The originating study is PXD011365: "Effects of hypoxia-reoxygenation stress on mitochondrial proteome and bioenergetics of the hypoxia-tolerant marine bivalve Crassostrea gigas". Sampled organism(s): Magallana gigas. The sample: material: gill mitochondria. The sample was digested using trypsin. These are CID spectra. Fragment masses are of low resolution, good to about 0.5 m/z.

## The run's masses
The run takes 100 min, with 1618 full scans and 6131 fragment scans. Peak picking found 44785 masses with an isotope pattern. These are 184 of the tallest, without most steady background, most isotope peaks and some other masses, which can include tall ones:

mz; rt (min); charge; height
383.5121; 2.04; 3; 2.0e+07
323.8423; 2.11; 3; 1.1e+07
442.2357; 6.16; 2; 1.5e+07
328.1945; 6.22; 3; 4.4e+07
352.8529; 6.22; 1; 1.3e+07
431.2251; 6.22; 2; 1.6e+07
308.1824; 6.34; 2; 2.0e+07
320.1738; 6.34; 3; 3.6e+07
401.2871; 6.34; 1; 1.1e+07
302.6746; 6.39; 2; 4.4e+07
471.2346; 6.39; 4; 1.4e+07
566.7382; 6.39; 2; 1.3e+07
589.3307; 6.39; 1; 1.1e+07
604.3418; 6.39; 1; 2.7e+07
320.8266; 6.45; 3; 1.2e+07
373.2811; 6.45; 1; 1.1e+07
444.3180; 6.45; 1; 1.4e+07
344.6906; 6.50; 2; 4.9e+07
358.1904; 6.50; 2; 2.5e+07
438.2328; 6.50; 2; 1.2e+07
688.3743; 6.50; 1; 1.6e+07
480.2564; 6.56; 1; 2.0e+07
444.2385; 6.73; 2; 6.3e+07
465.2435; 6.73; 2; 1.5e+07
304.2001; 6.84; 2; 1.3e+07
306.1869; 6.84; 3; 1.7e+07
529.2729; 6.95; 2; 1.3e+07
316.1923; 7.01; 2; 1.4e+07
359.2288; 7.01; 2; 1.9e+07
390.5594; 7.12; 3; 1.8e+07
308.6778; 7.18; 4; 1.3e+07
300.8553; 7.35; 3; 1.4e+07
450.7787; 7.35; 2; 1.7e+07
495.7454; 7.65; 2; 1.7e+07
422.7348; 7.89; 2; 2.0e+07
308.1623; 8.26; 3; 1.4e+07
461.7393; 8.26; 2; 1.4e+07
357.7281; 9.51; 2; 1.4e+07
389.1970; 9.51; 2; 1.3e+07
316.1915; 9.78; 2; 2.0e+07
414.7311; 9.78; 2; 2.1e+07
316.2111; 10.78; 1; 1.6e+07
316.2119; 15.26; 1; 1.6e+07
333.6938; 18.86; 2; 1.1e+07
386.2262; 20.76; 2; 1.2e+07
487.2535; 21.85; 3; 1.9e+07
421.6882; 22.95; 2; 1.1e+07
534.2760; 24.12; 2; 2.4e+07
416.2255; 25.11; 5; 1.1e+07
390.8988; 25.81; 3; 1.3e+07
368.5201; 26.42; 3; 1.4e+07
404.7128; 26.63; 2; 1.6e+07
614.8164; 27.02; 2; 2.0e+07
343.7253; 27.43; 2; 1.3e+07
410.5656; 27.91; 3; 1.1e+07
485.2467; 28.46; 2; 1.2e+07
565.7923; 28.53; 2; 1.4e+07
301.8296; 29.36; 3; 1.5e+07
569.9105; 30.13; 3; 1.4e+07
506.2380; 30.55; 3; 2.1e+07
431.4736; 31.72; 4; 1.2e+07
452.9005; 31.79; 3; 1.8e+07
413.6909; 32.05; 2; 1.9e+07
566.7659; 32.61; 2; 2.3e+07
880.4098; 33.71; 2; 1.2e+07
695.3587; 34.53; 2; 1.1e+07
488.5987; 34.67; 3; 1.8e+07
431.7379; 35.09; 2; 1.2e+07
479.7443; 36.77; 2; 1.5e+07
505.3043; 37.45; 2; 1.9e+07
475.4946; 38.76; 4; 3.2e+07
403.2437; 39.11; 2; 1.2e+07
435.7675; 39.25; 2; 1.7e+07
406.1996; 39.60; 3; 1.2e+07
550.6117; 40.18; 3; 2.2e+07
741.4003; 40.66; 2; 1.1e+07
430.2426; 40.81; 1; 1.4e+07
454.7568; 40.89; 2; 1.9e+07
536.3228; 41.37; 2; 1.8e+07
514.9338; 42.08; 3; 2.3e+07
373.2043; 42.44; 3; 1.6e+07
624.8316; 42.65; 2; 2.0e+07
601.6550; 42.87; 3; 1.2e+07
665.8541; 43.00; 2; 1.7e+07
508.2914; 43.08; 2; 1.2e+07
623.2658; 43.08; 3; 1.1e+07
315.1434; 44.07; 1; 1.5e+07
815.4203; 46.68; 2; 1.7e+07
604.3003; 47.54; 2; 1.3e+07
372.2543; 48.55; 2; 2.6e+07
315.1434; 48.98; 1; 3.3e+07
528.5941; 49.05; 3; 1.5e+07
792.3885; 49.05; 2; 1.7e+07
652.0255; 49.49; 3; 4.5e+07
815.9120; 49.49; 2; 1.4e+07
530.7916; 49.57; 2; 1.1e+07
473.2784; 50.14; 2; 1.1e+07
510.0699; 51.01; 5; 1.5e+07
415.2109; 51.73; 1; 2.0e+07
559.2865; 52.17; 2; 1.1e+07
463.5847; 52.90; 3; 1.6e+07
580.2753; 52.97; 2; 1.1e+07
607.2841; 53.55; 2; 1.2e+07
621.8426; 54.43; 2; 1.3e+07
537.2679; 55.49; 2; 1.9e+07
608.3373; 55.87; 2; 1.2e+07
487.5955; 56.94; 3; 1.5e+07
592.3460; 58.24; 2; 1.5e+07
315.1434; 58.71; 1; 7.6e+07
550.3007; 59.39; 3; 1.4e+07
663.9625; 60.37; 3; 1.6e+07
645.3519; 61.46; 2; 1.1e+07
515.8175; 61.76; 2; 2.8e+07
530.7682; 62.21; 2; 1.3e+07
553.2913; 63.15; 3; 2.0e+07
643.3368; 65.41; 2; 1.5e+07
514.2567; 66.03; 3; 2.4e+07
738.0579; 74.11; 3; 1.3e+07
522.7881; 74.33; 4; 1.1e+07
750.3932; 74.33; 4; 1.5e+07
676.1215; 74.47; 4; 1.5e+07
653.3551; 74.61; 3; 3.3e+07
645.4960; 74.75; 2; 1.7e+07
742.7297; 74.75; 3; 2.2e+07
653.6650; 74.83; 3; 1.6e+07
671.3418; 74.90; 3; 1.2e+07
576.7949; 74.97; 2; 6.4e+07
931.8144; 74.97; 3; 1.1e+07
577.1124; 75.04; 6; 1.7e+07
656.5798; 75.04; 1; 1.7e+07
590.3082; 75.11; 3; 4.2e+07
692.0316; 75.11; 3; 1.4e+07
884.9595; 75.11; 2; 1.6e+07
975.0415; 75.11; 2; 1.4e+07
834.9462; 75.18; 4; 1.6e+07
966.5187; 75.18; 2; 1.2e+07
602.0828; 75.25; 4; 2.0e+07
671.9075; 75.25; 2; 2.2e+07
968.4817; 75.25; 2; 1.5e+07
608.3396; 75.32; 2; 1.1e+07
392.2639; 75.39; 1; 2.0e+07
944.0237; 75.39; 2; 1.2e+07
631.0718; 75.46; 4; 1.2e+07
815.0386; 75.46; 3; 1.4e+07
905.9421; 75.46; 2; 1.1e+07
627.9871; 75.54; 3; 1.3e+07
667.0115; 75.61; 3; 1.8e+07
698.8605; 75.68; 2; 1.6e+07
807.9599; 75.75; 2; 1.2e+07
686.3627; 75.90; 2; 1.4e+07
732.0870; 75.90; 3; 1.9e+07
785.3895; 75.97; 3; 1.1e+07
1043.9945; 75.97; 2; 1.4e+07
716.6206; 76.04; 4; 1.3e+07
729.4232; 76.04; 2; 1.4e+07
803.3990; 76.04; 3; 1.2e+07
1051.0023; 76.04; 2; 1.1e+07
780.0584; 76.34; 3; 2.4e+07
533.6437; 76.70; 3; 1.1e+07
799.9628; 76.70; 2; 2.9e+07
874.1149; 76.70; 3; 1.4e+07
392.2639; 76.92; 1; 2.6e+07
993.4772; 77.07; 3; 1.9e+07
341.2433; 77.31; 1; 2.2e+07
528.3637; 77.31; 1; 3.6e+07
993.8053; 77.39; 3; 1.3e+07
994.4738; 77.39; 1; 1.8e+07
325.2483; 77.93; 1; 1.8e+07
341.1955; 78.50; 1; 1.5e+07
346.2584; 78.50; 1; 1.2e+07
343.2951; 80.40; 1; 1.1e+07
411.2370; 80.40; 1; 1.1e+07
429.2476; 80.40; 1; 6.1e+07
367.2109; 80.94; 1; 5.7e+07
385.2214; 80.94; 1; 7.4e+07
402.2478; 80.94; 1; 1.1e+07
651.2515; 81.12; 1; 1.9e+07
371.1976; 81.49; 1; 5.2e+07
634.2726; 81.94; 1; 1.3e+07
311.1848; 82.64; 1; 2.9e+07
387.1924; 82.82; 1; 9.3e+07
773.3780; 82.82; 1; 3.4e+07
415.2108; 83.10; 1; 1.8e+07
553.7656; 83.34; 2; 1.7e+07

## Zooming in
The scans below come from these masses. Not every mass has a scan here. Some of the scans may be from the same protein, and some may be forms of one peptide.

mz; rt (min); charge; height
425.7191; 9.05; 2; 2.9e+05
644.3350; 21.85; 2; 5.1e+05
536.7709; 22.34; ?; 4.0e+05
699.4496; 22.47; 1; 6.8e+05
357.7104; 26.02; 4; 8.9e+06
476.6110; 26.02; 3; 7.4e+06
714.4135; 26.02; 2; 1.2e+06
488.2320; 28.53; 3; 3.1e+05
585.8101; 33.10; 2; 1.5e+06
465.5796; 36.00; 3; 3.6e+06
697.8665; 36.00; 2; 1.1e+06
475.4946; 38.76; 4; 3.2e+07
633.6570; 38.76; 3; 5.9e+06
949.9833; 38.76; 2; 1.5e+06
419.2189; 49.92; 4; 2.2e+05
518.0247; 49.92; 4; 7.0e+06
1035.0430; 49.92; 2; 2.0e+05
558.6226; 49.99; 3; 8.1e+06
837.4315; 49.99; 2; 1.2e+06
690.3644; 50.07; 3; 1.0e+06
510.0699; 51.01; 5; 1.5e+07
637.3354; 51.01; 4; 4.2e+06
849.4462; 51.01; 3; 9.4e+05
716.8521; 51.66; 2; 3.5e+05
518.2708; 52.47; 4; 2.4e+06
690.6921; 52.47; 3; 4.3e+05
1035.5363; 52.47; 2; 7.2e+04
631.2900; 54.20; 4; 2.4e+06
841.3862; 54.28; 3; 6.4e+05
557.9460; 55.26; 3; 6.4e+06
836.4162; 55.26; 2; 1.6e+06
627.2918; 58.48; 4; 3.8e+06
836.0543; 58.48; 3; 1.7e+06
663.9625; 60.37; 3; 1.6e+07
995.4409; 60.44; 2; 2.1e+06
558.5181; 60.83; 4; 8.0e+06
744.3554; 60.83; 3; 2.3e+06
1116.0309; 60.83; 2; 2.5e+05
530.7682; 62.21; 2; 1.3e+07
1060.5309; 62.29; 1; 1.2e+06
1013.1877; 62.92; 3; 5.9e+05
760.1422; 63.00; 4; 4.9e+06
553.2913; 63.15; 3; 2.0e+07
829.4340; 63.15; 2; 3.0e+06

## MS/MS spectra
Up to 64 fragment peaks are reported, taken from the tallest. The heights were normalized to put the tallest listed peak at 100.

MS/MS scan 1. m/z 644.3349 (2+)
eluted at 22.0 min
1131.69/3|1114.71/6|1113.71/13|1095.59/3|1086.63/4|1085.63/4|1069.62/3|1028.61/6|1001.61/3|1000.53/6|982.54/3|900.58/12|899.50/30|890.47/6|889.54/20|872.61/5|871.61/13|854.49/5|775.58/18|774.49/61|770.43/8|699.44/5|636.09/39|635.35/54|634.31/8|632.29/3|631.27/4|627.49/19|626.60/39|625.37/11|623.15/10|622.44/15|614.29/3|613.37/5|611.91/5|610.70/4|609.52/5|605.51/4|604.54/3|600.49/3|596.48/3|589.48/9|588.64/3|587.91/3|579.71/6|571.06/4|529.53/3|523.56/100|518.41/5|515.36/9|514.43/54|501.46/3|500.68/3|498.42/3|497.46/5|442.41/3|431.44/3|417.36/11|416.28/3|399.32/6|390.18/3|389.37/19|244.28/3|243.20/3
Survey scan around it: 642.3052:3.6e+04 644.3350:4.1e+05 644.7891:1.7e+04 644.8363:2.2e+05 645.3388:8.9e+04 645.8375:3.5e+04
Fragment ions: {"389.37": "y(3) +TLR", "518.41": "y(4) +E", "589.48": "y(5) +A", "774.49": "y(7) +GQ", "889.54": "y(8) +D", "523.56": "y(9)++ +R", "587.91": "y(10)++ +E", "243.20": "b(2) +IE", "399.32": "b(3) +R", "514.43": "b(4) +D", "770.43": "b(7) +GQA", "899.50": "b(8) +E", "1000.53": "b(9) +T", "1113.71": "b(10) +L", "1028.61": "y(9)-NH3", "497.46": "b(4)-NH3", "982.54": "b(9)-H2O", "1095.59": "b(10)-H2O", "1085.63": "a(10)", "871.61": "y(8)-H2O or a(8)", "635.35": "precursor-H2O++", "390.18": "y(3) 13C", "515.36": "b(4) 13C", "775.58": "y(7) 13C", "890.47": "y(8) 13C", "900.58": "b(8) 13C", "1001.61": "b(9) 13C", "1114.71": "b(10) 13C"}
First choice: IERDGQAETLR - 0.99
Source protein: Aconitate hydratase, mitochondrial (A0A8W8JSN8, Magallana gigas)

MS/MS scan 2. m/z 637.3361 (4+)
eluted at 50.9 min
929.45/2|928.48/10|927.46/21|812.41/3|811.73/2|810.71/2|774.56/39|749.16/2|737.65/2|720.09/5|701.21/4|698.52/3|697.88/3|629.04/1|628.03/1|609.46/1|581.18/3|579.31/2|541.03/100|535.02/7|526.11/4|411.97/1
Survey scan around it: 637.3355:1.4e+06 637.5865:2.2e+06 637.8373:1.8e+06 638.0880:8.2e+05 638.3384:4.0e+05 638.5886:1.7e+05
Fragment ions: {"526.11": "y(9)++", "697.88": "y(12)++ +TQD", "541.03": "y(14)+++ +PK", "720.09": "y(19)+++", "812.41": "b(7)", "927.46": "b(8) +D", "928.48": "b(8) 13C"}
First choice: ILYGHIDDPKTQDIDRGVSYLK - 0.90
Source protein: Aconitate hydratase, mitochondrial (A0A8W8JSN8, Magallana gigas)

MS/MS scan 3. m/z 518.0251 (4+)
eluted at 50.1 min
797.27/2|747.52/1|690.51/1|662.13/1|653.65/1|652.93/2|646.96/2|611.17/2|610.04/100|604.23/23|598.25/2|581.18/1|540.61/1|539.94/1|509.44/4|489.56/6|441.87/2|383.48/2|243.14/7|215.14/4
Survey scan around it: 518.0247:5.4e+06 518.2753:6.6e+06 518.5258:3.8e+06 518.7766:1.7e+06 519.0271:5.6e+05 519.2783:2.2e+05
Fragment ions: {"489.56": "y(9)++", "441.87": "y(12)+++ +PFT", "610.04": "y(17)+++", "243.14": "b(2) +LE", "215.14": "a(2)"}
First choice: LEPHVNGPFTPDLAHPISK - 0.90
Source protein: Aconitate hydratase, mitochondrial (A0A8W8JSN8, Magallana gigas)

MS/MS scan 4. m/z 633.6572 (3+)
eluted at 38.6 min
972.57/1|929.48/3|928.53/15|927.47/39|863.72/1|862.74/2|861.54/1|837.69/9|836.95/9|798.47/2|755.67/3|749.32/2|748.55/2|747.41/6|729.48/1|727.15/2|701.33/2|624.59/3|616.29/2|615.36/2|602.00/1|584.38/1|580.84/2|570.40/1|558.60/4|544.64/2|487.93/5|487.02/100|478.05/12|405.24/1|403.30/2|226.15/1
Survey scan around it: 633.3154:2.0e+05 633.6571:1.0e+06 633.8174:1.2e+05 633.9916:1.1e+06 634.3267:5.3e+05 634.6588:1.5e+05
Fragment ions: {"403.30": "y(3) +IDR", "747.41": "y(6) +TQD", "972.57": "y(8) +PK", "487.02": "y(8)++", "755.67": "y(13)++", "836.95": "y(14)++ +Y", "558.60": "y(14)+++", "927.47": "b(8)", "478.05": "y(8)-H2O++", "748.55": "y(6) 13C", "928.53": "b(8) 13C"}
First choice: ILYGHIDDPKTQDIDR - 0.99
Source protein: Aconitate hydratase, mitochondrial (A0A8W8JSN8, Magallana gigas)

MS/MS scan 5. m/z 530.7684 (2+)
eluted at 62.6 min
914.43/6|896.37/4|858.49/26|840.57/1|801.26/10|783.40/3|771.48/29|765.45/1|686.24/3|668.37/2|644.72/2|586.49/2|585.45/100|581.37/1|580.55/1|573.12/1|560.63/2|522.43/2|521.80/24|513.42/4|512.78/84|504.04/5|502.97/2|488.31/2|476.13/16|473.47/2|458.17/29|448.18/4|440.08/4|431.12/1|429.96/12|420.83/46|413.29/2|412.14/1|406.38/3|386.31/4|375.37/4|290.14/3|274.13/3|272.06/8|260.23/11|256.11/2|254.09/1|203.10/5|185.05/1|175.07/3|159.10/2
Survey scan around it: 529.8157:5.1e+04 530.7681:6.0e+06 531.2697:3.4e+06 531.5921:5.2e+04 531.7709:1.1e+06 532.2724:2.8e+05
Fragment ions: {"260.23": "y(2) +IK", "375.37": "y(3) +D", "585.45": "y(5) +PL", "771.48": "y(6) +W", "386.31": "y(6)++", "858.49": "y(7) +S", "429.96": "y(7)++", "203.10": "b(2) +DS", "290.14": "b(3) +S", "476.13": "b(4) +W", "686.24": "b(6) +PL", "801.26": "b(7) +D", "914.43": "b(8) +I", "420.83": "y(7)-H2O++", "272.06": "b(3)-H2O", "458.17": "b(4)-H2O", "668.37": "b(6)-H2O", "783.40": "b(7)-H2O", "896.37": "b(8)-H2O", "175.07": "a(2)", "448.18": "a(4)", "521.80": "precursor-H2O++", "159.10": "Imm-W", "586.49": "y(5) 13C"}
First choice: DSSWPLDIK - 0.99
Source protein: Aconitate hydratase, mitochondrial (A0A8W8JSN8, Magallana gigas)

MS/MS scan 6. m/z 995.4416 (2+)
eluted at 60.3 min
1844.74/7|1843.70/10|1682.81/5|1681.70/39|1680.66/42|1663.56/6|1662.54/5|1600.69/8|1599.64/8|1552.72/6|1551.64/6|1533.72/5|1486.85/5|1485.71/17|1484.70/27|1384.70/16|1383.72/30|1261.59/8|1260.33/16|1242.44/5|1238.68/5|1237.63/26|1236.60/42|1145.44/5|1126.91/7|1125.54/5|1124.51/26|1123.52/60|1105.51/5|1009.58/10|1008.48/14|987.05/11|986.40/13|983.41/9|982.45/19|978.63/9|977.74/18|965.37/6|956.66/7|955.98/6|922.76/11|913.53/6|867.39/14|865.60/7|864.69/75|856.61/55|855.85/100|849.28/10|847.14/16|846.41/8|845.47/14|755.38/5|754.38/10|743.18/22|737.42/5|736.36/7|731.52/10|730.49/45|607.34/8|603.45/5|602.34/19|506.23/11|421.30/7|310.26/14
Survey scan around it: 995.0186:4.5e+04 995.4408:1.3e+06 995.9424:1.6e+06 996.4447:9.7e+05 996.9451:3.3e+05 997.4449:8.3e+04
Fragment ions: {"310.26": "y(2) +YK", "602.34": "y(4) +YE", "730.49": "y(5) +K", "845.47": "y(6) +D", "1008.48": "y(7) +Y", "1123.52": "y(8) +D", "1236.60": "y(9) +I", "1383.72": "y(10) +F", "1484.70": "y(11) +T", "743.18": "y(11)++", "1599.64": "y(12) +D", "864.69": "y(13)++ +Q", "506.23": "b(4)", "607.34": "b(5) +T", "754.38": "b(6) +F", "867.39": "b(7) +I", "982.45": "b(8) +D", "1145.44": "b(9) +Y", "1551.64": "b(12) +DKY", "1680.66": "b(13) +E", "1843.70": "b(14) +Y", "421.30": "y(3)-H2O", "1105.51": "y(8)-H2O", "736.36": "b(6)-H2O", "965.37": "b(8)-NH3", "1242.44": "b(10)-H2O", "1533.72": "b(12)-H2O", "1663.56": "b(13)-NH3", "986.40": "precursor-H2O++", "603.45": "y(4) 13C", "731.52": "y(5) 13C", "755.38": "b(6) 13C", "846.41": "y(6) 13C", "983.41": "b(8) 13C", "1009.58": "y(7) 13C", "1124.51": "y(8) 13C", "1237.63": "y(9) 13C", "1384.70": "y(10) 13C", "1485.71": "y(11) 13C", "1552.72": "b(12) 13C", "1600.69": "y(12) 13C", "1681.70": "b(13) 13C", "1844.74": "b(14) 13C"}
First choice: FDQDTFIDYDKYEYK - 0.99
Source protein: Aconitate hydratase, mitochondrial (A0A8W8JSN8, Magallana gigas)

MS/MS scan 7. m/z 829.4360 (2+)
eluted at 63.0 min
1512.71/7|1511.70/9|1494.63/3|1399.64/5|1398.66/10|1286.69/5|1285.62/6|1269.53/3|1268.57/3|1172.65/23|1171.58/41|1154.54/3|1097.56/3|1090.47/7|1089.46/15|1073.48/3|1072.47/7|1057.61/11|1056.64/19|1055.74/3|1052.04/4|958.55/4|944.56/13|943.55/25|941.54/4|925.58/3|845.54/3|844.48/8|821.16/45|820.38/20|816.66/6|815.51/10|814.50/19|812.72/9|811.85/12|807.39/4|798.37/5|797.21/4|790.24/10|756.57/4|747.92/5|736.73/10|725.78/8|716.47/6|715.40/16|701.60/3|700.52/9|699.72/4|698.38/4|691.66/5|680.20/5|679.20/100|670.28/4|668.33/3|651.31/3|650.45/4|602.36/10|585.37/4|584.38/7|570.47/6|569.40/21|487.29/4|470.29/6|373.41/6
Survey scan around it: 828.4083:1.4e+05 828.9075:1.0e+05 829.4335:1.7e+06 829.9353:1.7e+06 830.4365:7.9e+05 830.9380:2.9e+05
Fragment ions: {"373.41": "y(3) +LIK", "569.40": "y(5) +PV", "700.52": "y(6) +M", "814.50": "y(7) +N", "943.55": "y(8) +E", "1056.64": "y(9) +I", "1171.58": "y(10) +D", "650.45": "y(11)++ +K", "679.20": "y(12)++ +G", "736.73": "y(13)++ +D", "487.29": "b(4)", "602.36": "b(5) +D", "715.40": "b(6) +I", "844.48": "b(7) +E", "958.55": "b(8) +N", "1089.46": "b(9) +M", "1285.62": "b(11) +PV", "1398.66": "b(12) +L", "1511.70": "b(13) +I", "925.58": "y(8)-H2O", "1154.54": "y(10)-NH3", "470.29": "b(4)-NH3", "584.38": "b(5)-H2O", "698.38": "b(6)-NH3", "941.54": "b(8)-NH3", "1072.47": "b(9)-NH3", "1268.57": "b(11)-NH3", "820.38": "precursor-H2O++", "570.47": "y(5) 13C", "701.60": "y(6) 13C", "716.47": "b(6) 13C", "815.51": "y(7) 13C", "845.54": "b(7) 13C", "944.56": "y(8) 13C", "1057.61": "y(9) 13C", "1073.48": "b(9)-NH3 13C", "1090.47": "b(9) 13C", "1172.65": "y(10) 13C", "1269.53": "b(11)-NH3 13C", "1286.69": "b(11) 13C", "1399.64": "b(12) 13C", "1512.71": "b(13) 13C"}
First choice: WDGKDIENMPVLIK - 0.99
Source protein: Aconitate hydratase, mitochondrial (A0A8W8JSN8, Magallana gigas)

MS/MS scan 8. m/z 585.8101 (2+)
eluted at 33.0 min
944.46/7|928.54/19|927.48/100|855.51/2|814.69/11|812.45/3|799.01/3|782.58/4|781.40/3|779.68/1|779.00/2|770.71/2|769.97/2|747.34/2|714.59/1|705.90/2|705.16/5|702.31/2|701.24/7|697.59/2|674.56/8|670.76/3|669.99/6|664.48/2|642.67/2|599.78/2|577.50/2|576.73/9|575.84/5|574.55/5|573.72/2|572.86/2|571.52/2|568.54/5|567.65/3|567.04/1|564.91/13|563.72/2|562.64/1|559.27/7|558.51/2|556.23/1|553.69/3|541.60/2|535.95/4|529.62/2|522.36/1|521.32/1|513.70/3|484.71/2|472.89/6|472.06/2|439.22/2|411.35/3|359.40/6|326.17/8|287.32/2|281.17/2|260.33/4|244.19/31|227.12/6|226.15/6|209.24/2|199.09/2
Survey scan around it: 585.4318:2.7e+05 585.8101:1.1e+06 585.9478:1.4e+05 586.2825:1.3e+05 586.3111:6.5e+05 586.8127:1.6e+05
Compared with scan 4, this peptide measures about 728.34 Da lighter. The peaks in common include that scan's b(8). Shifted by that mass, divided by the ion's charge: that scan's y(8) to 244.19 (y(2) here), y(14)++ to 472.89 (y(8)++ here).
Fragment ions: {"244.19": "y(2) +PK", "781.40": "y(7)", "944.46": "y(8) +Y", "472.89": "y(8)++", "812.45": "b(7)", "927.48": "b(8) +D", "226.15": "y(2)-H2O", "576.73": "precursor-H2O++", "928.54": "b(8) 13C"}
First choice: ILYGHIDDPK - 0.80
Source protein: Aconitate hydratase, mitochondrial (A0A8W8JSN8, Magallana gigas), if the peptide is right

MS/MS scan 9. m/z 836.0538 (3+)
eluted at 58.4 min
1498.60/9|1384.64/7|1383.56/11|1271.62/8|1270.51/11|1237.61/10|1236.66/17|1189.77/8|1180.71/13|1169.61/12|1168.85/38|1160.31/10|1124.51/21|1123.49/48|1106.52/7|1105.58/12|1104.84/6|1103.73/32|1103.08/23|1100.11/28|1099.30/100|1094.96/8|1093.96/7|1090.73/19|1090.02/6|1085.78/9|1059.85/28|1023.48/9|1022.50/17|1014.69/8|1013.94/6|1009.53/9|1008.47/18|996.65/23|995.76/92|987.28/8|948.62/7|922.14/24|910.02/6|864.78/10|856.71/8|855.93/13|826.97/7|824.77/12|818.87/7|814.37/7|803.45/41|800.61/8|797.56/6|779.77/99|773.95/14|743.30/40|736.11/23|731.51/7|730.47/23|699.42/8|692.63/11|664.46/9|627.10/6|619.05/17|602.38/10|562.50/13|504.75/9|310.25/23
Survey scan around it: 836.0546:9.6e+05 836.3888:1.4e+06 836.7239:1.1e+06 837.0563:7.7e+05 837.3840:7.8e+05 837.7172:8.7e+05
Compared with scan 6, the neutral mass is about 516.27 Da heavier. The peaks in common include that scan's y(2), y(4), y(5), y(7), y(9), y(11)++ and y(13)++. Moved by the same mass: that scan's b(4) to 1022.50 (b(9) here), b(6) to 1270.51 (b(11) here), b(8) to 1498.60 (b(13) here).
Fragment ions: {"310.25": "y(2) +YK", "602.38": "y(4) +YE", "730.47": "y(5) +K", "1008.47": "y(7) +YD", "504.75": "y(7)++", "1236.66": "y(9) +ID", "619.05": "y(9)++", "743.30": "y(11)++ +TF", "800.61": "y(12)++ +D", "864.78": "y(13)++ +Q", "922.14": "y(14)++ +D", "995.76": "y(15)++ +F", "1059.85": "y(16)++ +K", "1103.08": "y(17)++ +S", "736.11": "y(17)+++", "1168.85": "y(18)++ +M", "779.77": "y(18)+++", "803.45": "y(19)+++ +A", "664.46": "b(6)", "1022.50": "b(9) +DQD", "1270.51": "b(11) +TF", "1498.60": "b(13) +ID", "1099.30": "b(18)++", "1180.71": "b(19)++ +Y", "1093.96": "y(17)-H2O++", "1090.02": "b(18)-H2O++", "562.50": "b(10)++ or y(8)++", "692.63": "b(12)++ or y(10)++", "1105.58": "y(8)-H2O or b(10)-H2O", "1123.49": "y(8) or b(10)", "1383.56": "y(10) or b(12)", "731.51": "y(5) 13C", "1009.53": "y(7) 13C", "1023.48": "b(9) 13C", "1237.61": "y(9) 13C", "1271.62": "b(11) 13C"}
First choice: VAMSKFDQDTFIDYDKYEYK - 0.99
Source protein: Aconitate hydratase, mitochondrial (A0A8W8JSN8, Magallana gigas)

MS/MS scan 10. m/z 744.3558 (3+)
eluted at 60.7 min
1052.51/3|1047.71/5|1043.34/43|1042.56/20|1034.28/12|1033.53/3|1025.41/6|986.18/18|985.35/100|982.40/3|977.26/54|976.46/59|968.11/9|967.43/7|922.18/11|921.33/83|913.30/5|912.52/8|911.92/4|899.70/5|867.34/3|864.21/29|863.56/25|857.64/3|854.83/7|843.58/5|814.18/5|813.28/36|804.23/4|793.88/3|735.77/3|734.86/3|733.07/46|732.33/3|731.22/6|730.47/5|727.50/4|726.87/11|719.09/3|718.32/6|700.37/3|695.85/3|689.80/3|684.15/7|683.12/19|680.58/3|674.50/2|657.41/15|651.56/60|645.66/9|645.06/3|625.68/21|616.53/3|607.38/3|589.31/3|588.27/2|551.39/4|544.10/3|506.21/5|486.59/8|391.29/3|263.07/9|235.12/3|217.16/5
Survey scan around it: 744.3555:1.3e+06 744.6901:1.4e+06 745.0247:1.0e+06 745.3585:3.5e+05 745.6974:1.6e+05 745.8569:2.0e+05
Against scan 6, the neutral mass is about 241.18 Da heavier. The peaks in common include scan 6's b(4), b(5), b(7) and b(8). Shifted by that mass, divided by the ion's charge: that scan's y(2) to 551.39 (y(4) here), y(4) to 843.58 (y(6) here), y(11)++ to 863.56 (y(13)++ here), y(13)++ to 985.35 (y(15)++ here).
Fragment ions: {"551.39": "y(4)", "680.58": "y(5) +E", "843.58": "y(6) +Y", "625.68": "y(9)++ +YDK", "683.12": "y(10)++ +D", "813.28": "y(12)++ +FI", "863.56": "y(13)++ +T", "921.33": "y(14)++ +D", "985.35": "y(15)++ +Q", "657.41": "y(15)+++", "1042.56": "y(16)++ +D", "263.07": "b(2) +FD", "391.29": "b(3) +Q", "506.21": "b(4) +D", "607.38": "b(5) +T", "867.34": "b(7) +FI", "982.40": "b(8) +D", "1043.34": "b(16)++", "589.31": "b(5)-H2O", "235.12": "a(2)"}
First choice: FDQDTFIDYDKYEYKLK - 0.99
Source protein: Aconitate hydratase, mitochondrial (A0A8W8JSN8, Magallana gigas)

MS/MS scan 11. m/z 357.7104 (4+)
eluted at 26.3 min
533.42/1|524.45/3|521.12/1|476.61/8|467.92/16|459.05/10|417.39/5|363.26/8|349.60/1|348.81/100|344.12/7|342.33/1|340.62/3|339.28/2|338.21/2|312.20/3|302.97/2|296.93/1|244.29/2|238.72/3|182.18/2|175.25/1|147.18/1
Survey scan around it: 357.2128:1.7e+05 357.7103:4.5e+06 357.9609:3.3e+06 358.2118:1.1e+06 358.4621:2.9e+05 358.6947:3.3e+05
Fragment ions: {"363.26": "y(3) +SEK", "182.18": "y(3)++", "238.72": "y(4)++ +L", "417.39": "b(7)-H2O++", "467.92": "b(8)-H2O++", "524.45": "b(9)-H2O++", "476.61": "b(8)++ or y(4)"}
First choice: EKLNRPLTLSEK - 0.90
Source protein: Aconitate hydratase, mitochondrial (A0A8W8JSN8, Magallana gigas)

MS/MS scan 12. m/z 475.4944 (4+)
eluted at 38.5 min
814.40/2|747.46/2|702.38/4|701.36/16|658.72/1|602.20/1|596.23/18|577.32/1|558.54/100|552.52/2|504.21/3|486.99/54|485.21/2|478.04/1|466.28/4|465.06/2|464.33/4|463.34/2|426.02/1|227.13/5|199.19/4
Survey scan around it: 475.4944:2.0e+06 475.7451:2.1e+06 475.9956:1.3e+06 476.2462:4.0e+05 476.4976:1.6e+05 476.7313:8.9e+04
Fragment ions: {"486.99": "y(8)++", "558.54": "y(14)+++", "596.23": "y(15)+++ +L", "227.13": "b(2) +IL", "464.33": "b(8)++", "199.19": "a(2)"}
First choice: ILYGHIDDPKTQDIDR - 0.99
Source protein: Aconitate hydratase, mitochondrial (A0A8W8JSN8, Magallana gigas)

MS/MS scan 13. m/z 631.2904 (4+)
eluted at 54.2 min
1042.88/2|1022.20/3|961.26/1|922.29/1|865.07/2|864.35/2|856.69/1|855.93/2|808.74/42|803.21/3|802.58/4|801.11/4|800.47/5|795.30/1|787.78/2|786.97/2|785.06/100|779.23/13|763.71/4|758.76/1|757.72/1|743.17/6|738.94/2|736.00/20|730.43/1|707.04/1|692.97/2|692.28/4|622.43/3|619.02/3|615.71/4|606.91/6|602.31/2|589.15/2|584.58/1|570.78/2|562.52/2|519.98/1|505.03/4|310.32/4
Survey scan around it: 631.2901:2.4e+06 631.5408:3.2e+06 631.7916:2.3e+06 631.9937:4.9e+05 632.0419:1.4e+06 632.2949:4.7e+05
Compared with scan 9, this peptide measures about 15.99 Da heavier. Shared peaks include that scan's y(2), y(7)++, y(9)++, y(11)++, y(12)++ and y(17)+++. Shifted by that mass, divided by the ion's charge: scan 9's y(18)+++ to 785.06, y(19)+++ to 808.74.
Fragment ions: {"310.32": "y(2) +YK", "505.03": "y(7)++", "619.02": "y(9)++ +ID", "692.28": "y(10)++ +F", "743.17": "y(11)++ +T", "800.47": "y(12)++ +D", "736.00": "y(17)+++", "785.06": "y(18)+++ +M[Oxidation]", "808.74": "y(19)+++ +A"}
First choice: VAM[Oxidation]SKFDQDTFIDYDKYEYK - 0.99
Source protein: Aconitate hydratase, mitochondrial (A0A8W8JSN8, Magallana gigas)

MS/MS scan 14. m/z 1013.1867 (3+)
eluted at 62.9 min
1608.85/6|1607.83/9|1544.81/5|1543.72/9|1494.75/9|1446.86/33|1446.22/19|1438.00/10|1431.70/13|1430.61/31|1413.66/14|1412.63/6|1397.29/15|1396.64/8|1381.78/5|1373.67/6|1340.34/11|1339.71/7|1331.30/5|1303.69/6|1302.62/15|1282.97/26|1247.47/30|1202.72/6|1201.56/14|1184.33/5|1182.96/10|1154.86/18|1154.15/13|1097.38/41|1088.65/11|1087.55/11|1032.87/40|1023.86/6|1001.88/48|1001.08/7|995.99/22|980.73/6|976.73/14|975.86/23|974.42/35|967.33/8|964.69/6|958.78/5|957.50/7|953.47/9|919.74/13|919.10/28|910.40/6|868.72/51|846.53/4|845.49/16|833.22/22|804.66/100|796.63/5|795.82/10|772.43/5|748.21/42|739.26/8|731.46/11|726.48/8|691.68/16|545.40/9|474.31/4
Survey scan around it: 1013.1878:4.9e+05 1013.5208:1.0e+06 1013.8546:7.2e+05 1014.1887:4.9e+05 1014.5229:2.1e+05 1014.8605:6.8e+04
Fragment ions: {"474.31": "y(4)", "545.40": "y(5) +A", "731.46": "y(7) +GE", "845.49": "y(8) +N", "974.42": "y(9) +E", "1087.55": "y(10) +I", "1201.56": "y(11) +N", "1302.62": "y(12) +T", "1373.67": "y(13) +A", "1430.61": "y(14) +G", "1543.72": "y(15) +I", "772.43": "y(15)++", "726.48": "b(6)", "953.47": "b(8) +NI", "1381.78": "b(12)", "691.68": "b(12)++", "1494.75": "b(13) +L", "748.21": "b(13)++", "1607.83": "b(14) +I", "804.66": "b(14)++", "833.22": "b(15)++ +G", "868.72": "b(16)++ +A", "919.10": "b(17)++ +T", "975.86": "b(18)++ +N", "1032.87": "b(19)++ +I", "1097.38": "b(20)++ +E", "1154.15": "b(21)++ +N", "1182.96": "b(22)++ +G", "1247.47": "b(23)++ +E", "1282.97": "b(24)++ +A", "1396.64": "b(26)++ +NN", "957.50": "y(9)-NH3", "1412.63": "y(14)-H2O", "1413.66": "y(14)-NH3", "1446.22": "b(27)++ or y(27)++", "846.53": "y(8) 13C", "1202.72": "y(11) 13C", "1303.69": "y(12) 13C", "1431.70": "y(14) 13C", "1544.81": "y(15) 13C", "1608.85": "b(14) 13C"}
First choice: FRGHLDNISNNLLIGATNIENGEANNVK - 0.99
Source protein: Aconitate hydratase, mitochondrial (A0A8W8JSN8, Magallana gigas)

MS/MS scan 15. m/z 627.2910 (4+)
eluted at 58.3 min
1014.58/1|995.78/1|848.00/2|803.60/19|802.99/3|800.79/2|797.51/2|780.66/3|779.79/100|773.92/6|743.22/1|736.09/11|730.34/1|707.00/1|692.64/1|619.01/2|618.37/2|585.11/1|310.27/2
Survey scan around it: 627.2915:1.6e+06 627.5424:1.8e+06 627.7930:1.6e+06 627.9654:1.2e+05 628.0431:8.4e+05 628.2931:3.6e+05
Same neutral mass as scan 9, in a different charge state and at about the same time. The peaks in common include scan 9's y(9)++, y(17)+++ and y(18)+++.
Fragment ions: {"619.01": "y(9)++", "736.09": "y(17)+++", "779.79": "y(18)+++ +M"}
First choice: VAMSKFDQDTFIDYDKYEYK - 0.99
Source protein: Aconitate hydratase, mitochondrial (A0A8W8JSN8, Magallana gigas)

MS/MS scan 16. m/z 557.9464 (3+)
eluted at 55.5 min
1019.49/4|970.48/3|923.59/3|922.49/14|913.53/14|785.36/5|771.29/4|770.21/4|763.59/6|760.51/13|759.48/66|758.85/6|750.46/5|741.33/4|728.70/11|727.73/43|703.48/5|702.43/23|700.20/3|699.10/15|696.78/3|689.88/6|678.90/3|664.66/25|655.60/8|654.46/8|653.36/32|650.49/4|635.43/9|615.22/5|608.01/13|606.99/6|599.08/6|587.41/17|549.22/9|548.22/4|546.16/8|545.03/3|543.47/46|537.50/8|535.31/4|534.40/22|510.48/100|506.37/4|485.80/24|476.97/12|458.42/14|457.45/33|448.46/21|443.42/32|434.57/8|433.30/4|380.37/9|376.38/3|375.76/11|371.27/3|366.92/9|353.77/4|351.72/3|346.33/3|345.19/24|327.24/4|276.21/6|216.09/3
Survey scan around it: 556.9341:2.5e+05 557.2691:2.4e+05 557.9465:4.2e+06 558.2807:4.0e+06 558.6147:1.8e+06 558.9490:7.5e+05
Fragment ions: {"345.19": "y(3) +PTK", "587.41": "y(5) +EL", "702.43": "y(6) +D", "351.72": "y(6)++", "759.48": "y(7) +G", "380.37": "y(7)++", "922.49": "y(8) +Y", "1019.49": "y(9) +P", "510.48": "y(9)++", "699.10": "y(12)++ +FET", "276.21": "b(2) +FK", "653.36": "b(5) +FET", "750.46": "b(6) +P", "375.76": "b(6)++", "913.53": "b(7) +Y", "457.45": "b(7)++", "970.48": "b(8) +G", "485.80": "b(8)++", "543.47": "b(9)++ +D", "608.01": "b(10)++ +E", "664.66": "b(11)++ +L", "635.43": "b(5)-H2O", "448.46": "b(7)-H2O++", "476.97": "b(8)-H2O++", "655.60": "b(11)-H2O++", "534.40": "b(9)-H2O++ or b(4)-H2O", "654.46": "b(5) 13C", "703.48": "y(6) 13C", "760.51": "y(7) 13C", "923.59": "y(8) 13C"}
First choice: FKFETPYGDELPTK - 0.99
Source protein: Aconitate hydratase, mitochondrial (A0A8W8JSN8, Magallana gigas)

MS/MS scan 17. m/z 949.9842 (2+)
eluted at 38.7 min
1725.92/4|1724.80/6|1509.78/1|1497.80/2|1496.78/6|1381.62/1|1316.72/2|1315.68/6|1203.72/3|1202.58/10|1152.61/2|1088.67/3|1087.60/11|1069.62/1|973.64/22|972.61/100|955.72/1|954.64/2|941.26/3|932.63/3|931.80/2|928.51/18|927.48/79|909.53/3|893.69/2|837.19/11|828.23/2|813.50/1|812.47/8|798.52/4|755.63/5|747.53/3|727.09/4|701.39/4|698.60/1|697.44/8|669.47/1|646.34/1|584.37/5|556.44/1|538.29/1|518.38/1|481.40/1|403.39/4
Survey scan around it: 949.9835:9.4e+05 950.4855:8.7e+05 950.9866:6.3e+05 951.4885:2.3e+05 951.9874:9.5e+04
The same neutral mass as scan 4, at another charge and at about the same time. The peaks in common include scan 4's b(8), y(3), y(6), y(8), y(13)++ and y(14)++.
Fragment ions: {"403.39": "y(3) +IDR", "518.38": "y(4) +D", "646.34": "y(5) +Q", "747.53": "y(6) +T", "972.61": "y(8) +PK", "1087.60": "y(9) +D", "1202.58": "y(10) +D", "1315.68": "y(11) +I", "727.09": "y(12)++ +H", "755.63": "y(13)++ +G", "837.19": "y(14)++ +Y", "584.37": "b(5)", "697.44": "b(6) +I", "812.47": "b(7) +D", "927.48": "b(8) +D", "1152.61": "b(10) +PK", "1496.78": "b(13) +TQD", "1724.80": "b(15) +ID", "909.53": "b(8)-H2O", "941.26": "precursor-H2O++", "698.60": "b(6) 13C", "813.50": "b(7) 13C", "928.51": "b(8) 13C", "973.64": "y(8) 13C", "1088.67": "y(9) 13C", "1203.72": "y(10) 13C", "1316.72": "y(11) 13C", "1497.80": "b(13) 13C", "1725.92": "b(15) 13C"}
First choice: ILYGHIDDPKTQDIDR - 0.99
Source protein: Aconitate hydratase, mitochondrial (A0A8W8JSN8, Magallana gigas)

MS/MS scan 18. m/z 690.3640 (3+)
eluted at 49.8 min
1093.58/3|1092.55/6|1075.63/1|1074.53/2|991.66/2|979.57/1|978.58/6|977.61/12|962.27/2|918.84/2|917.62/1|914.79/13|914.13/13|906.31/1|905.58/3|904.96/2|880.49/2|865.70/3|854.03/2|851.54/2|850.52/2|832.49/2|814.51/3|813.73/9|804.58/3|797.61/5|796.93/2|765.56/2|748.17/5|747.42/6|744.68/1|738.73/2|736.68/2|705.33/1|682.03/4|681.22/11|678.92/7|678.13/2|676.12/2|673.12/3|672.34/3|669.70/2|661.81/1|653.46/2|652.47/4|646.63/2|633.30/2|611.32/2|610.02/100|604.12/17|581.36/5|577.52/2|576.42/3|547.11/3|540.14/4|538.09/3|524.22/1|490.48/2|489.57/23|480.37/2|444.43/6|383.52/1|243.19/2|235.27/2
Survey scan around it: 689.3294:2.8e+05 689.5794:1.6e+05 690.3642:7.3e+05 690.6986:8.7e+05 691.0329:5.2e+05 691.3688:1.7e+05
Fragment ions: {"444.43": "y(4)", "581.36": "y(5) +H", "652.47": "y(6) +A", "977.61": "y(9) +PDL", "489.57": "y(9)++", "796.93": "y(15)++", "865.70": "y(16)++ +H", "914.13": "y(17)++ +P", "610.02": "y(17)+++", "576.42": "b(5)", "991.66": "b(9)", "1092.55": "b(10) +T", "813.73": "b(15)++", "672.34": "b(6)-H2O", "804.58": "b(15)-H2O++", "653.46": "y(6) 13C", "1093.58": "b(10) 13C"}
First choice: LEPHVNGPFTPDLAHPISK - 0.99
Source protein: Aconitate hydratase, mitochondrial (A0A8W8JSN8, Magallana gigas)

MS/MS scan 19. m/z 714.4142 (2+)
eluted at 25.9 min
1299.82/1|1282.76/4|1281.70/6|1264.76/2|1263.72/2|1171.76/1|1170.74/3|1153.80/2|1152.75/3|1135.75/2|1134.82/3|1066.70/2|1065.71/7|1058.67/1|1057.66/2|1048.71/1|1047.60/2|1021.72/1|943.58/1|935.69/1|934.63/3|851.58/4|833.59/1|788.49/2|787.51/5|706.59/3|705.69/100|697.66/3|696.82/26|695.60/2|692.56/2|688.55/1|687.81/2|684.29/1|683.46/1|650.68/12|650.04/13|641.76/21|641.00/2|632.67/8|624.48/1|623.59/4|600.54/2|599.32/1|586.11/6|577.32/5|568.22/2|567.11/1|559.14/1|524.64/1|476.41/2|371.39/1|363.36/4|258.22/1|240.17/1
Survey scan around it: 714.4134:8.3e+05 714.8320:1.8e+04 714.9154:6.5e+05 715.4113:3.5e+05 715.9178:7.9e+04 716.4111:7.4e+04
Fragment ions: {"363.36": "y(3) +SEK", "476.41": "y(4) +L", "577.32": "y(5) +T", "787.51": "y(7) +PL", "1057.66": "y(9) +NR", "1170.74": "y(10) +L", "586.11": "y(10)++", "650.04": "y(11)++ +K", "851.58": "b(7)", "1065.71": "b(9) +TL", "1281.70": "b(11) +SE", "641.76": "b(11)++", "641.00": "y(11)-H2O++", "934.63": "b(8)-H2O", "1134.82": "b(10)-H2O", "1263.72": "b(11)-H2O", "705.69": "precursor-H2O++", "788.49": "y(7) 13C", "935.69": "b(8)-H2O 13C", "1058.67": "y(9) 13C", "1066.70": "b(9) 13C", "1171.76": "y(10) 13C", "1282.76": "b(11) 13C"}
First choice: EKLNRPLTLSEK - 0.99
Source protein: Aconitate hydratase, mitochondrial (A0A8W8JSN8, Magallana gigas)

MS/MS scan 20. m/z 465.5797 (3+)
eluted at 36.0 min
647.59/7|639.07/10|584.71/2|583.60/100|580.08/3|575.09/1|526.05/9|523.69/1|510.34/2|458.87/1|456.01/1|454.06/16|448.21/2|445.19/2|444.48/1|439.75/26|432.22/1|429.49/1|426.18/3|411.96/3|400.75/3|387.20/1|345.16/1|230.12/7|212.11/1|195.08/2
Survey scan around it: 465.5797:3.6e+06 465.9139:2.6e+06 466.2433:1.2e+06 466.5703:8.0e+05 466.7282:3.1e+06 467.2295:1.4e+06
Fragment ions: {"411.96": "y(7)++", "526.05": "y(9)++ +ID", "583.60": "y(10)++ +D", "647.59": "y(11)++ +Q", "230.12": "b(2) +TQ"}
First choice: TQDIDRGVSYLK - 0.99
Source protein: Aconitate hydratase, mitochondrial (A0A8W8JSN8, Magallana gigas)

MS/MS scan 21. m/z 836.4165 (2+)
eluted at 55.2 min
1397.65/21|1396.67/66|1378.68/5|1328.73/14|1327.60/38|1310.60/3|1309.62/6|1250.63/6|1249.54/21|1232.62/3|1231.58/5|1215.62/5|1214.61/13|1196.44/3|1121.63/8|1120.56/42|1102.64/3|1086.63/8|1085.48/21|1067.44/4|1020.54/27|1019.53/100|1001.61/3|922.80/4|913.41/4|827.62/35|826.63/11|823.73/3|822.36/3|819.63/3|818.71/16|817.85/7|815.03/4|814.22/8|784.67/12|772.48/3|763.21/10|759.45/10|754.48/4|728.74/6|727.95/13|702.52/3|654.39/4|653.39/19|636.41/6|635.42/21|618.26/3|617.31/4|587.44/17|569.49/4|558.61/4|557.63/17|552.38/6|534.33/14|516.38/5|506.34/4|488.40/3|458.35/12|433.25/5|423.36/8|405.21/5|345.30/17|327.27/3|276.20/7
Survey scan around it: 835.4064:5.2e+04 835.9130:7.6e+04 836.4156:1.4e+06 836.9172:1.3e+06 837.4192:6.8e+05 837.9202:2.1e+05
Same neutral mass as scan 16, at another charge and at about the same time. The peaks in common include that scan's b(2), b(5), b(7), y(3), y(5), y(6), y(7) and y(9).
Fragment ions: {"345.30": "y(3) +PTK", "458.35": "y(4) +L", "587.44": "y(5) +E", "702.52": "y(6) +D", "759.45": "y(7) +G", "1019.53": "y(9) +PY", "1120.56": "y(10) +T", "1249.54": "y(11) +E", "1396.67": "y(12) +F", "763.21": "y(13)++ +K", "276.20": "b(2) +FK", "423.36": "b(3) +F", "552.38": "b(4) +E", "653.39": "b(5) +T", "913.41": "b(7) +PY", "1085.48": "b(9) +GD", "1214.61": "b(10) +E", "1327.60": "b(11) +L", "327.27": "y(3)-H2O", "1001.61": "y(9)-H2O", "1102.64": "y(10)-H2O", "1231.58": "y(11)-H2O", "1378.68": "y(12)-H2O", "405.21": "b(3)-H2O", "534.33": "b(4)-H2O", "635.42": "b(5)-H2O", "1067.44": "b(9)-H2O", "1309.62": "b(11)-H2O", "827.62": "precursor-H2O++", "654.39": "b(5) 13C", "1020.54": "y(9) 13C", "1086.63": "b(9) 13C", "1121.63": "y(10) 13C", "1215.62": "b(10) 13C", "1250.63": "y(11) 13C", "1328.73": "b(11) 13C", "1397.65": "y(12) 13C"}
First choice: FKFETPYGDELPTK - 0.99
Source protein: Aconitate hydratase, mitochondrial (A0A8W8JSN8, Magallana gigas)

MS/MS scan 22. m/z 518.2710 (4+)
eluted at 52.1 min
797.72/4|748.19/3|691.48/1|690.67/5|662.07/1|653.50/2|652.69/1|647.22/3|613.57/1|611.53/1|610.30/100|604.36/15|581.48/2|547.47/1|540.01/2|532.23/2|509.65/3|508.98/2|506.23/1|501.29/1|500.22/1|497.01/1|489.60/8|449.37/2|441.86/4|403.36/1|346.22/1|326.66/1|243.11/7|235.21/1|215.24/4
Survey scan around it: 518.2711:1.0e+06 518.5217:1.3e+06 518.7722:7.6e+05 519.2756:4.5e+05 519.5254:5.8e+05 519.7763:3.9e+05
Relative to scan 3, the neutral mass is about 0.98 Da heavier. The peaks in common include that scan's b(2), y(9)++, y(12)+++ and y(17)+++.
Fragment ions: {"489.60": "y(9)++", "540.01": "y(10)++ +T", "441.86": "y(12)+++ +PF", "690.67": "y(13)++ +G", "797.72": "y(15)++ +VN[Deamidated]", "610.30": "y(17)+++ +PH", "243.11": "b(2) +LE", "215.24": "a(2)", "604.36": "y(11)-H2O++ or y(17)-H2O+++"}
First choice: LEPHVN[Deamidated]GPFTPDLAHPISK - 0.95
Source protein: Aconitate hydratase, mitochondrial (A0A8W8JSN8, Magallana gigas)

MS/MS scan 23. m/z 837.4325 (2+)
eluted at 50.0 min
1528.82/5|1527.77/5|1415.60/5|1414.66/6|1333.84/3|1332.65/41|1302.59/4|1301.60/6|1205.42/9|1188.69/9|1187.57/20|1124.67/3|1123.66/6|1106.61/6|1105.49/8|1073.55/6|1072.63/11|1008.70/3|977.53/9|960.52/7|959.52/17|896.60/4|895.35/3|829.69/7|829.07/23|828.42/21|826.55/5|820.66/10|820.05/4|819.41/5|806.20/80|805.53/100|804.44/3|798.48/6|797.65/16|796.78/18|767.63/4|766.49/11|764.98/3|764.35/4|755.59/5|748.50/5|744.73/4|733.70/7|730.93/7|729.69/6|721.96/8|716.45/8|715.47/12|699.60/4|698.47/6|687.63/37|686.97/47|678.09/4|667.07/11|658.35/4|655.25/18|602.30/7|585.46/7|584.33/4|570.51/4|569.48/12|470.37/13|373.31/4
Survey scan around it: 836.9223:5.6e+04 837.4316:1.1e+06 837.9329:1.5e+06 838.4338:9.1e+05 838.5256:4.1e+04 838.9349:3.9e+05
Against scan 7, this peptide measures about 15.99 Da heavier. Recurring here: that scan's b(5), b(6), y(3) and y(5). Shifted by that mass: that scan's b(9) to 1105.49, b(11) to 1301.60, b(12) to 1414.66, b(13) to 1527.77, y(6) to 716.45.
Fragment ions: {"373.31": "y(3) +LIK", "569.48": "y(5) +PV", "716.45": "y(6) +M[Oxidation]", "959.52": "y(8) +EN", "1072.63": "y(9) +I", "1187.57": "y(10) +D", "658.35": "y(11)++ +K", "686.97": "y(12)++ +G", "602.30": "b(5)", "715.47": "b(6) +I", "1105.49": "b(9) +ENM[Oxidation]", "1301.60": "b(11) +PV", "1414.66": "b(12) +L", "1527.77": "b(13) +I", "470.37": "b(4)-NH3", "584.33": "b(5)-H2O", "828.42": "precursor-H2O++", "570.51": "y(5) 13C", "960.52": "y(8) 13C", "1073.55": "y(9) 13C", "1106.61": "b(9) 13C", "1188.69": "y(10) 13C", "1302.59": "b(11) 13C", "1415.60": "b(12) 13C", "1528.82": "b(13) 13C"}
First choice: WDGKDIENM[Oxidation]PVLIK - 0.99
Source protein: Aconitate hydratase, mitochondrial (A0A8W8JSN8, Magallana gigas)

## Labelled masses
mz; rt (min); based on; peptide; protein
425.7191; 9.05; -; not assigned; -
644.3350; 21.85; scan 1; IERDGQAETLR; Aconitate hydratase, mitochondrial (A0A8W8JSN8)
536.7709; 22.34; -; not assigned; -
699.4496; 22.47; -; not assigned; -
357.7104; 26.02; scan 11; EKLNRPLTLSEK; Aconitate hydratase, mitochondrial (A0A8W8JSN8)
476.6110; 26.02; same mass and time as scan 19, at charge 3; EKLNRPLTLSEK; Aconitate hydratase, mitochondrial (A0A8W8JSN8)
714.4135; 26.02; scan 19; EKLNRPLTLSEK; Aconitate hydratase, mitochondrial (A0A8W8JSN8)
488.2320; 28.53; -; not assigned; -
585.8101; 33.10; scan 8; ILYGHIDDPK (uncertain); Aconitate hydratase, mitochondrial (A0A8W8JSN8), if the peptide is right
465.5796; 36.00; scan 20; TQDIDRGVSYLK; Aconitate hydratase, mitochondrial (A0A8W8JSN8)
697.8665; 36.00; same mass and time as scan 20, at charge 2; TQDIDRGVSYLK; Aconitate hydratase, mitochondrial (A0A8W8JSN8)
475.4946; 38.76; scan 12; ILYGHIDDPKTQDIDR; Aconitate hydratase, mitochondrial (A0A8W8JSN8)
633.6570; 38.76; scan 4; ILYGHIDDPKTQDIDR; Aconitate hydratase, mitochondrial (A0A8W8JSN8)
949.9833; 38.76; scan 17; ILYGHIDDPKTQDIDR; Aconitate hydratase, mitochondrial (A0A8W8JSN8)
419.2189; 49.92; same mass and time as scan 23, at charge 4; WDGKDIENM[Oxidation]PVLIK; Aconitate hydratase, mitochondrial (A0A8W8JSN8)
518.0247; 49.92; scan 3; LEPHVNGPFTPDLAHPISK; Aconitate hydratase, mitochondrial (A0A8W8JSN8)
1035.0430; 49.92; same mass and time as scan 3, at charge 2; LEPHVNGPFTPDLAHPISK; Aconitate hydratase, mitochondrial (A0A8W8JSN8)
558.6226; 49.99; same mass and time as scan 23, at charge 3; WDGKDIENM[Oxidation]PVLIK; Aconitate hydratase, mitochondrial (A0A8W8JSN8)
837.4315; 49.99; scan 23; WDGKDIENM[Oxidation]PVLIK; Aconitate hydratase, mitochondrial (A0A8W8JSN8)
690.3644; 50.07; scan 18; LEPHVNGPFTPDLAHPISK; Aconitate hydratase, mitochondrial (A0A8W8JSN8)
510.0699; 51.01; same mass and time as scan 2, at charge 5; ILYGHIDDPKTQDIDRGVSYLK; Aconitate hydratase, mitochondrial (A0A8W8JSN8)
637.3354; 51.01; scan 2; ILYGHIDDPKTQDIDRGVSYLK; Aconitate hydratase, mitochondrial (A0A8W8JSN8)
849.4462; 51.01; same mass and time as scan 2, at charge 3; ILYGHIDDPKTQDIDRGVSYLK; Aconitate hydratase, mitochondrial (A0A8W8JSN8)
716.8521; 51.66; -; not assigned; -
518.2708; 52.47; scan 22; LEPHVN[Deamidated]GPFTPDLAHPISK; Aconitate hydratase, mitochondrial (A0A8W8JSN8)
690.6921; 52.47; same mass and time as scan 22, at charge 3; LEPHVN[Deamidated]GPFTPDLAHPISK; Aconitate hydratase, mitochondrial (A0A8W8JSN8)
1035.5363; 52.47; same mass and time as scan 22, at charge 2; LEPHVN[Deamidated]GPFTPDLAHPISK; Aconitate hydratase, mitochondrial (A0A8W8JSN8)
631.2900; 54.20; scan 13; VAM[Oxidation]SKFDQDTFIDYDKYEYK; Aconitate hydratase, mitochondrial (A0A8W8JSN8)
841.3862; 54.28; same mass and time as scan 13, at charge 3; VAM[Oxidation]SKFDQDTFIDYDKYEYK; Aconitate hydratase, mitochondrial (A0A8W8JSN8)
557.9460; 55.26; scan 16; FKFETPYGDELPTK; Aconitate hydratase, mitochondrial (A0A8W8JSN8)
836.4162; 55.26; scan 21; FKFETPYGDELPTK; Aconitate hydratase, mitochondrial (A0A8W8JSN8)
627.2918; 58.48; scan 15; VAMSKFDQDTFIDYDKYEYK; Aconitate hydratase, mitochondrial (A0A8W8JSN8)
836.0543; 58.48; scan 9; VAMSKFDQDTFIDYDKYEYK; Aconitate hydratase, mitochondrial (A0A8W8JSN8)
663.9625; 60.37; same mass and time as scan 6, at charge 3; FDQDTFIDYDKYEYK; Aconitate hydratase, mitochondrial (A0A8W8JSN8)
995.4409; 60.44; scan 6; FDQDTFIDYDKYEYK; Aconitate hydratase, mitochondrial (A0A8W8JSN8)
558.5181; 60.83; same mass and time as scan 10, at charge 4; FDQDTFIDYDKYEYKLK; Aconitate hydratase, mitochondrial (A0A8W8JSN8)
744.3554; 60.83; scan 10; FDQDTFIDYDKYEYKLK; Aconitate hydratase, mitochondrial (A0A8W8JSN8)
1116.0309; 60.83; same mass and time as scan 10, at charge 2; FDQDTFIDYDKYEYKLK; Aconitate hydratase, mitochondrial (A0A8W8JSN8)
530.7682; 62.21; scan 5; DSSWPLDIK; Aconitate hydratase, mitochondrial (A0A8W8JSN8)
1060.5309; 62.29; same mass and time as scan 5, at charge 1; DSSWPLDIK; Aconitate hydratase, mitochondrial (A0A8W8JSN8)
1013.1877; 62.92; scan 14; FRGHLDNISNNLLIGATNIENGEANNVK; Aconitate hydratase, mitochondrial (A0A8W8JSN8)
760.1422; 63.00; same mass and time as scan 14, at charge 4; FRGHLDNISNNLLIGATNIENGEANNVK; Aconitate hydratase, mitochondrial (A0A8W8JSN8)
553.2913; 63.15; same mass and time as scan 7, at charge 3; WDGKDIENMPVLIK; Aconitate hydratase, mitochondrial (A0A8W8JSN8)
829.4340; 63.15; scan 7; WDGKDIENMPVLIK; Aconitate hydratase, mitochondrial (A0A8W8JSN8)

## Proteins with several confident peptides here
- Scans 1, 2, 3, 4, 5, 6, 7, 9, 10, 11, 12, 13, 14, 15, 16, 17, 18, 19, 20, 21, 22 and 23: 13 peptides of Aconitate hydratase, mitochondrial (A0A8W8JSN8, Magallana gigas). These scans cover residues 33-54, 58-91, 346-364, 371-379, 428-438, 523-536, 575-588 and 607-634 of its 783 residues. Scan 8 may belong here too.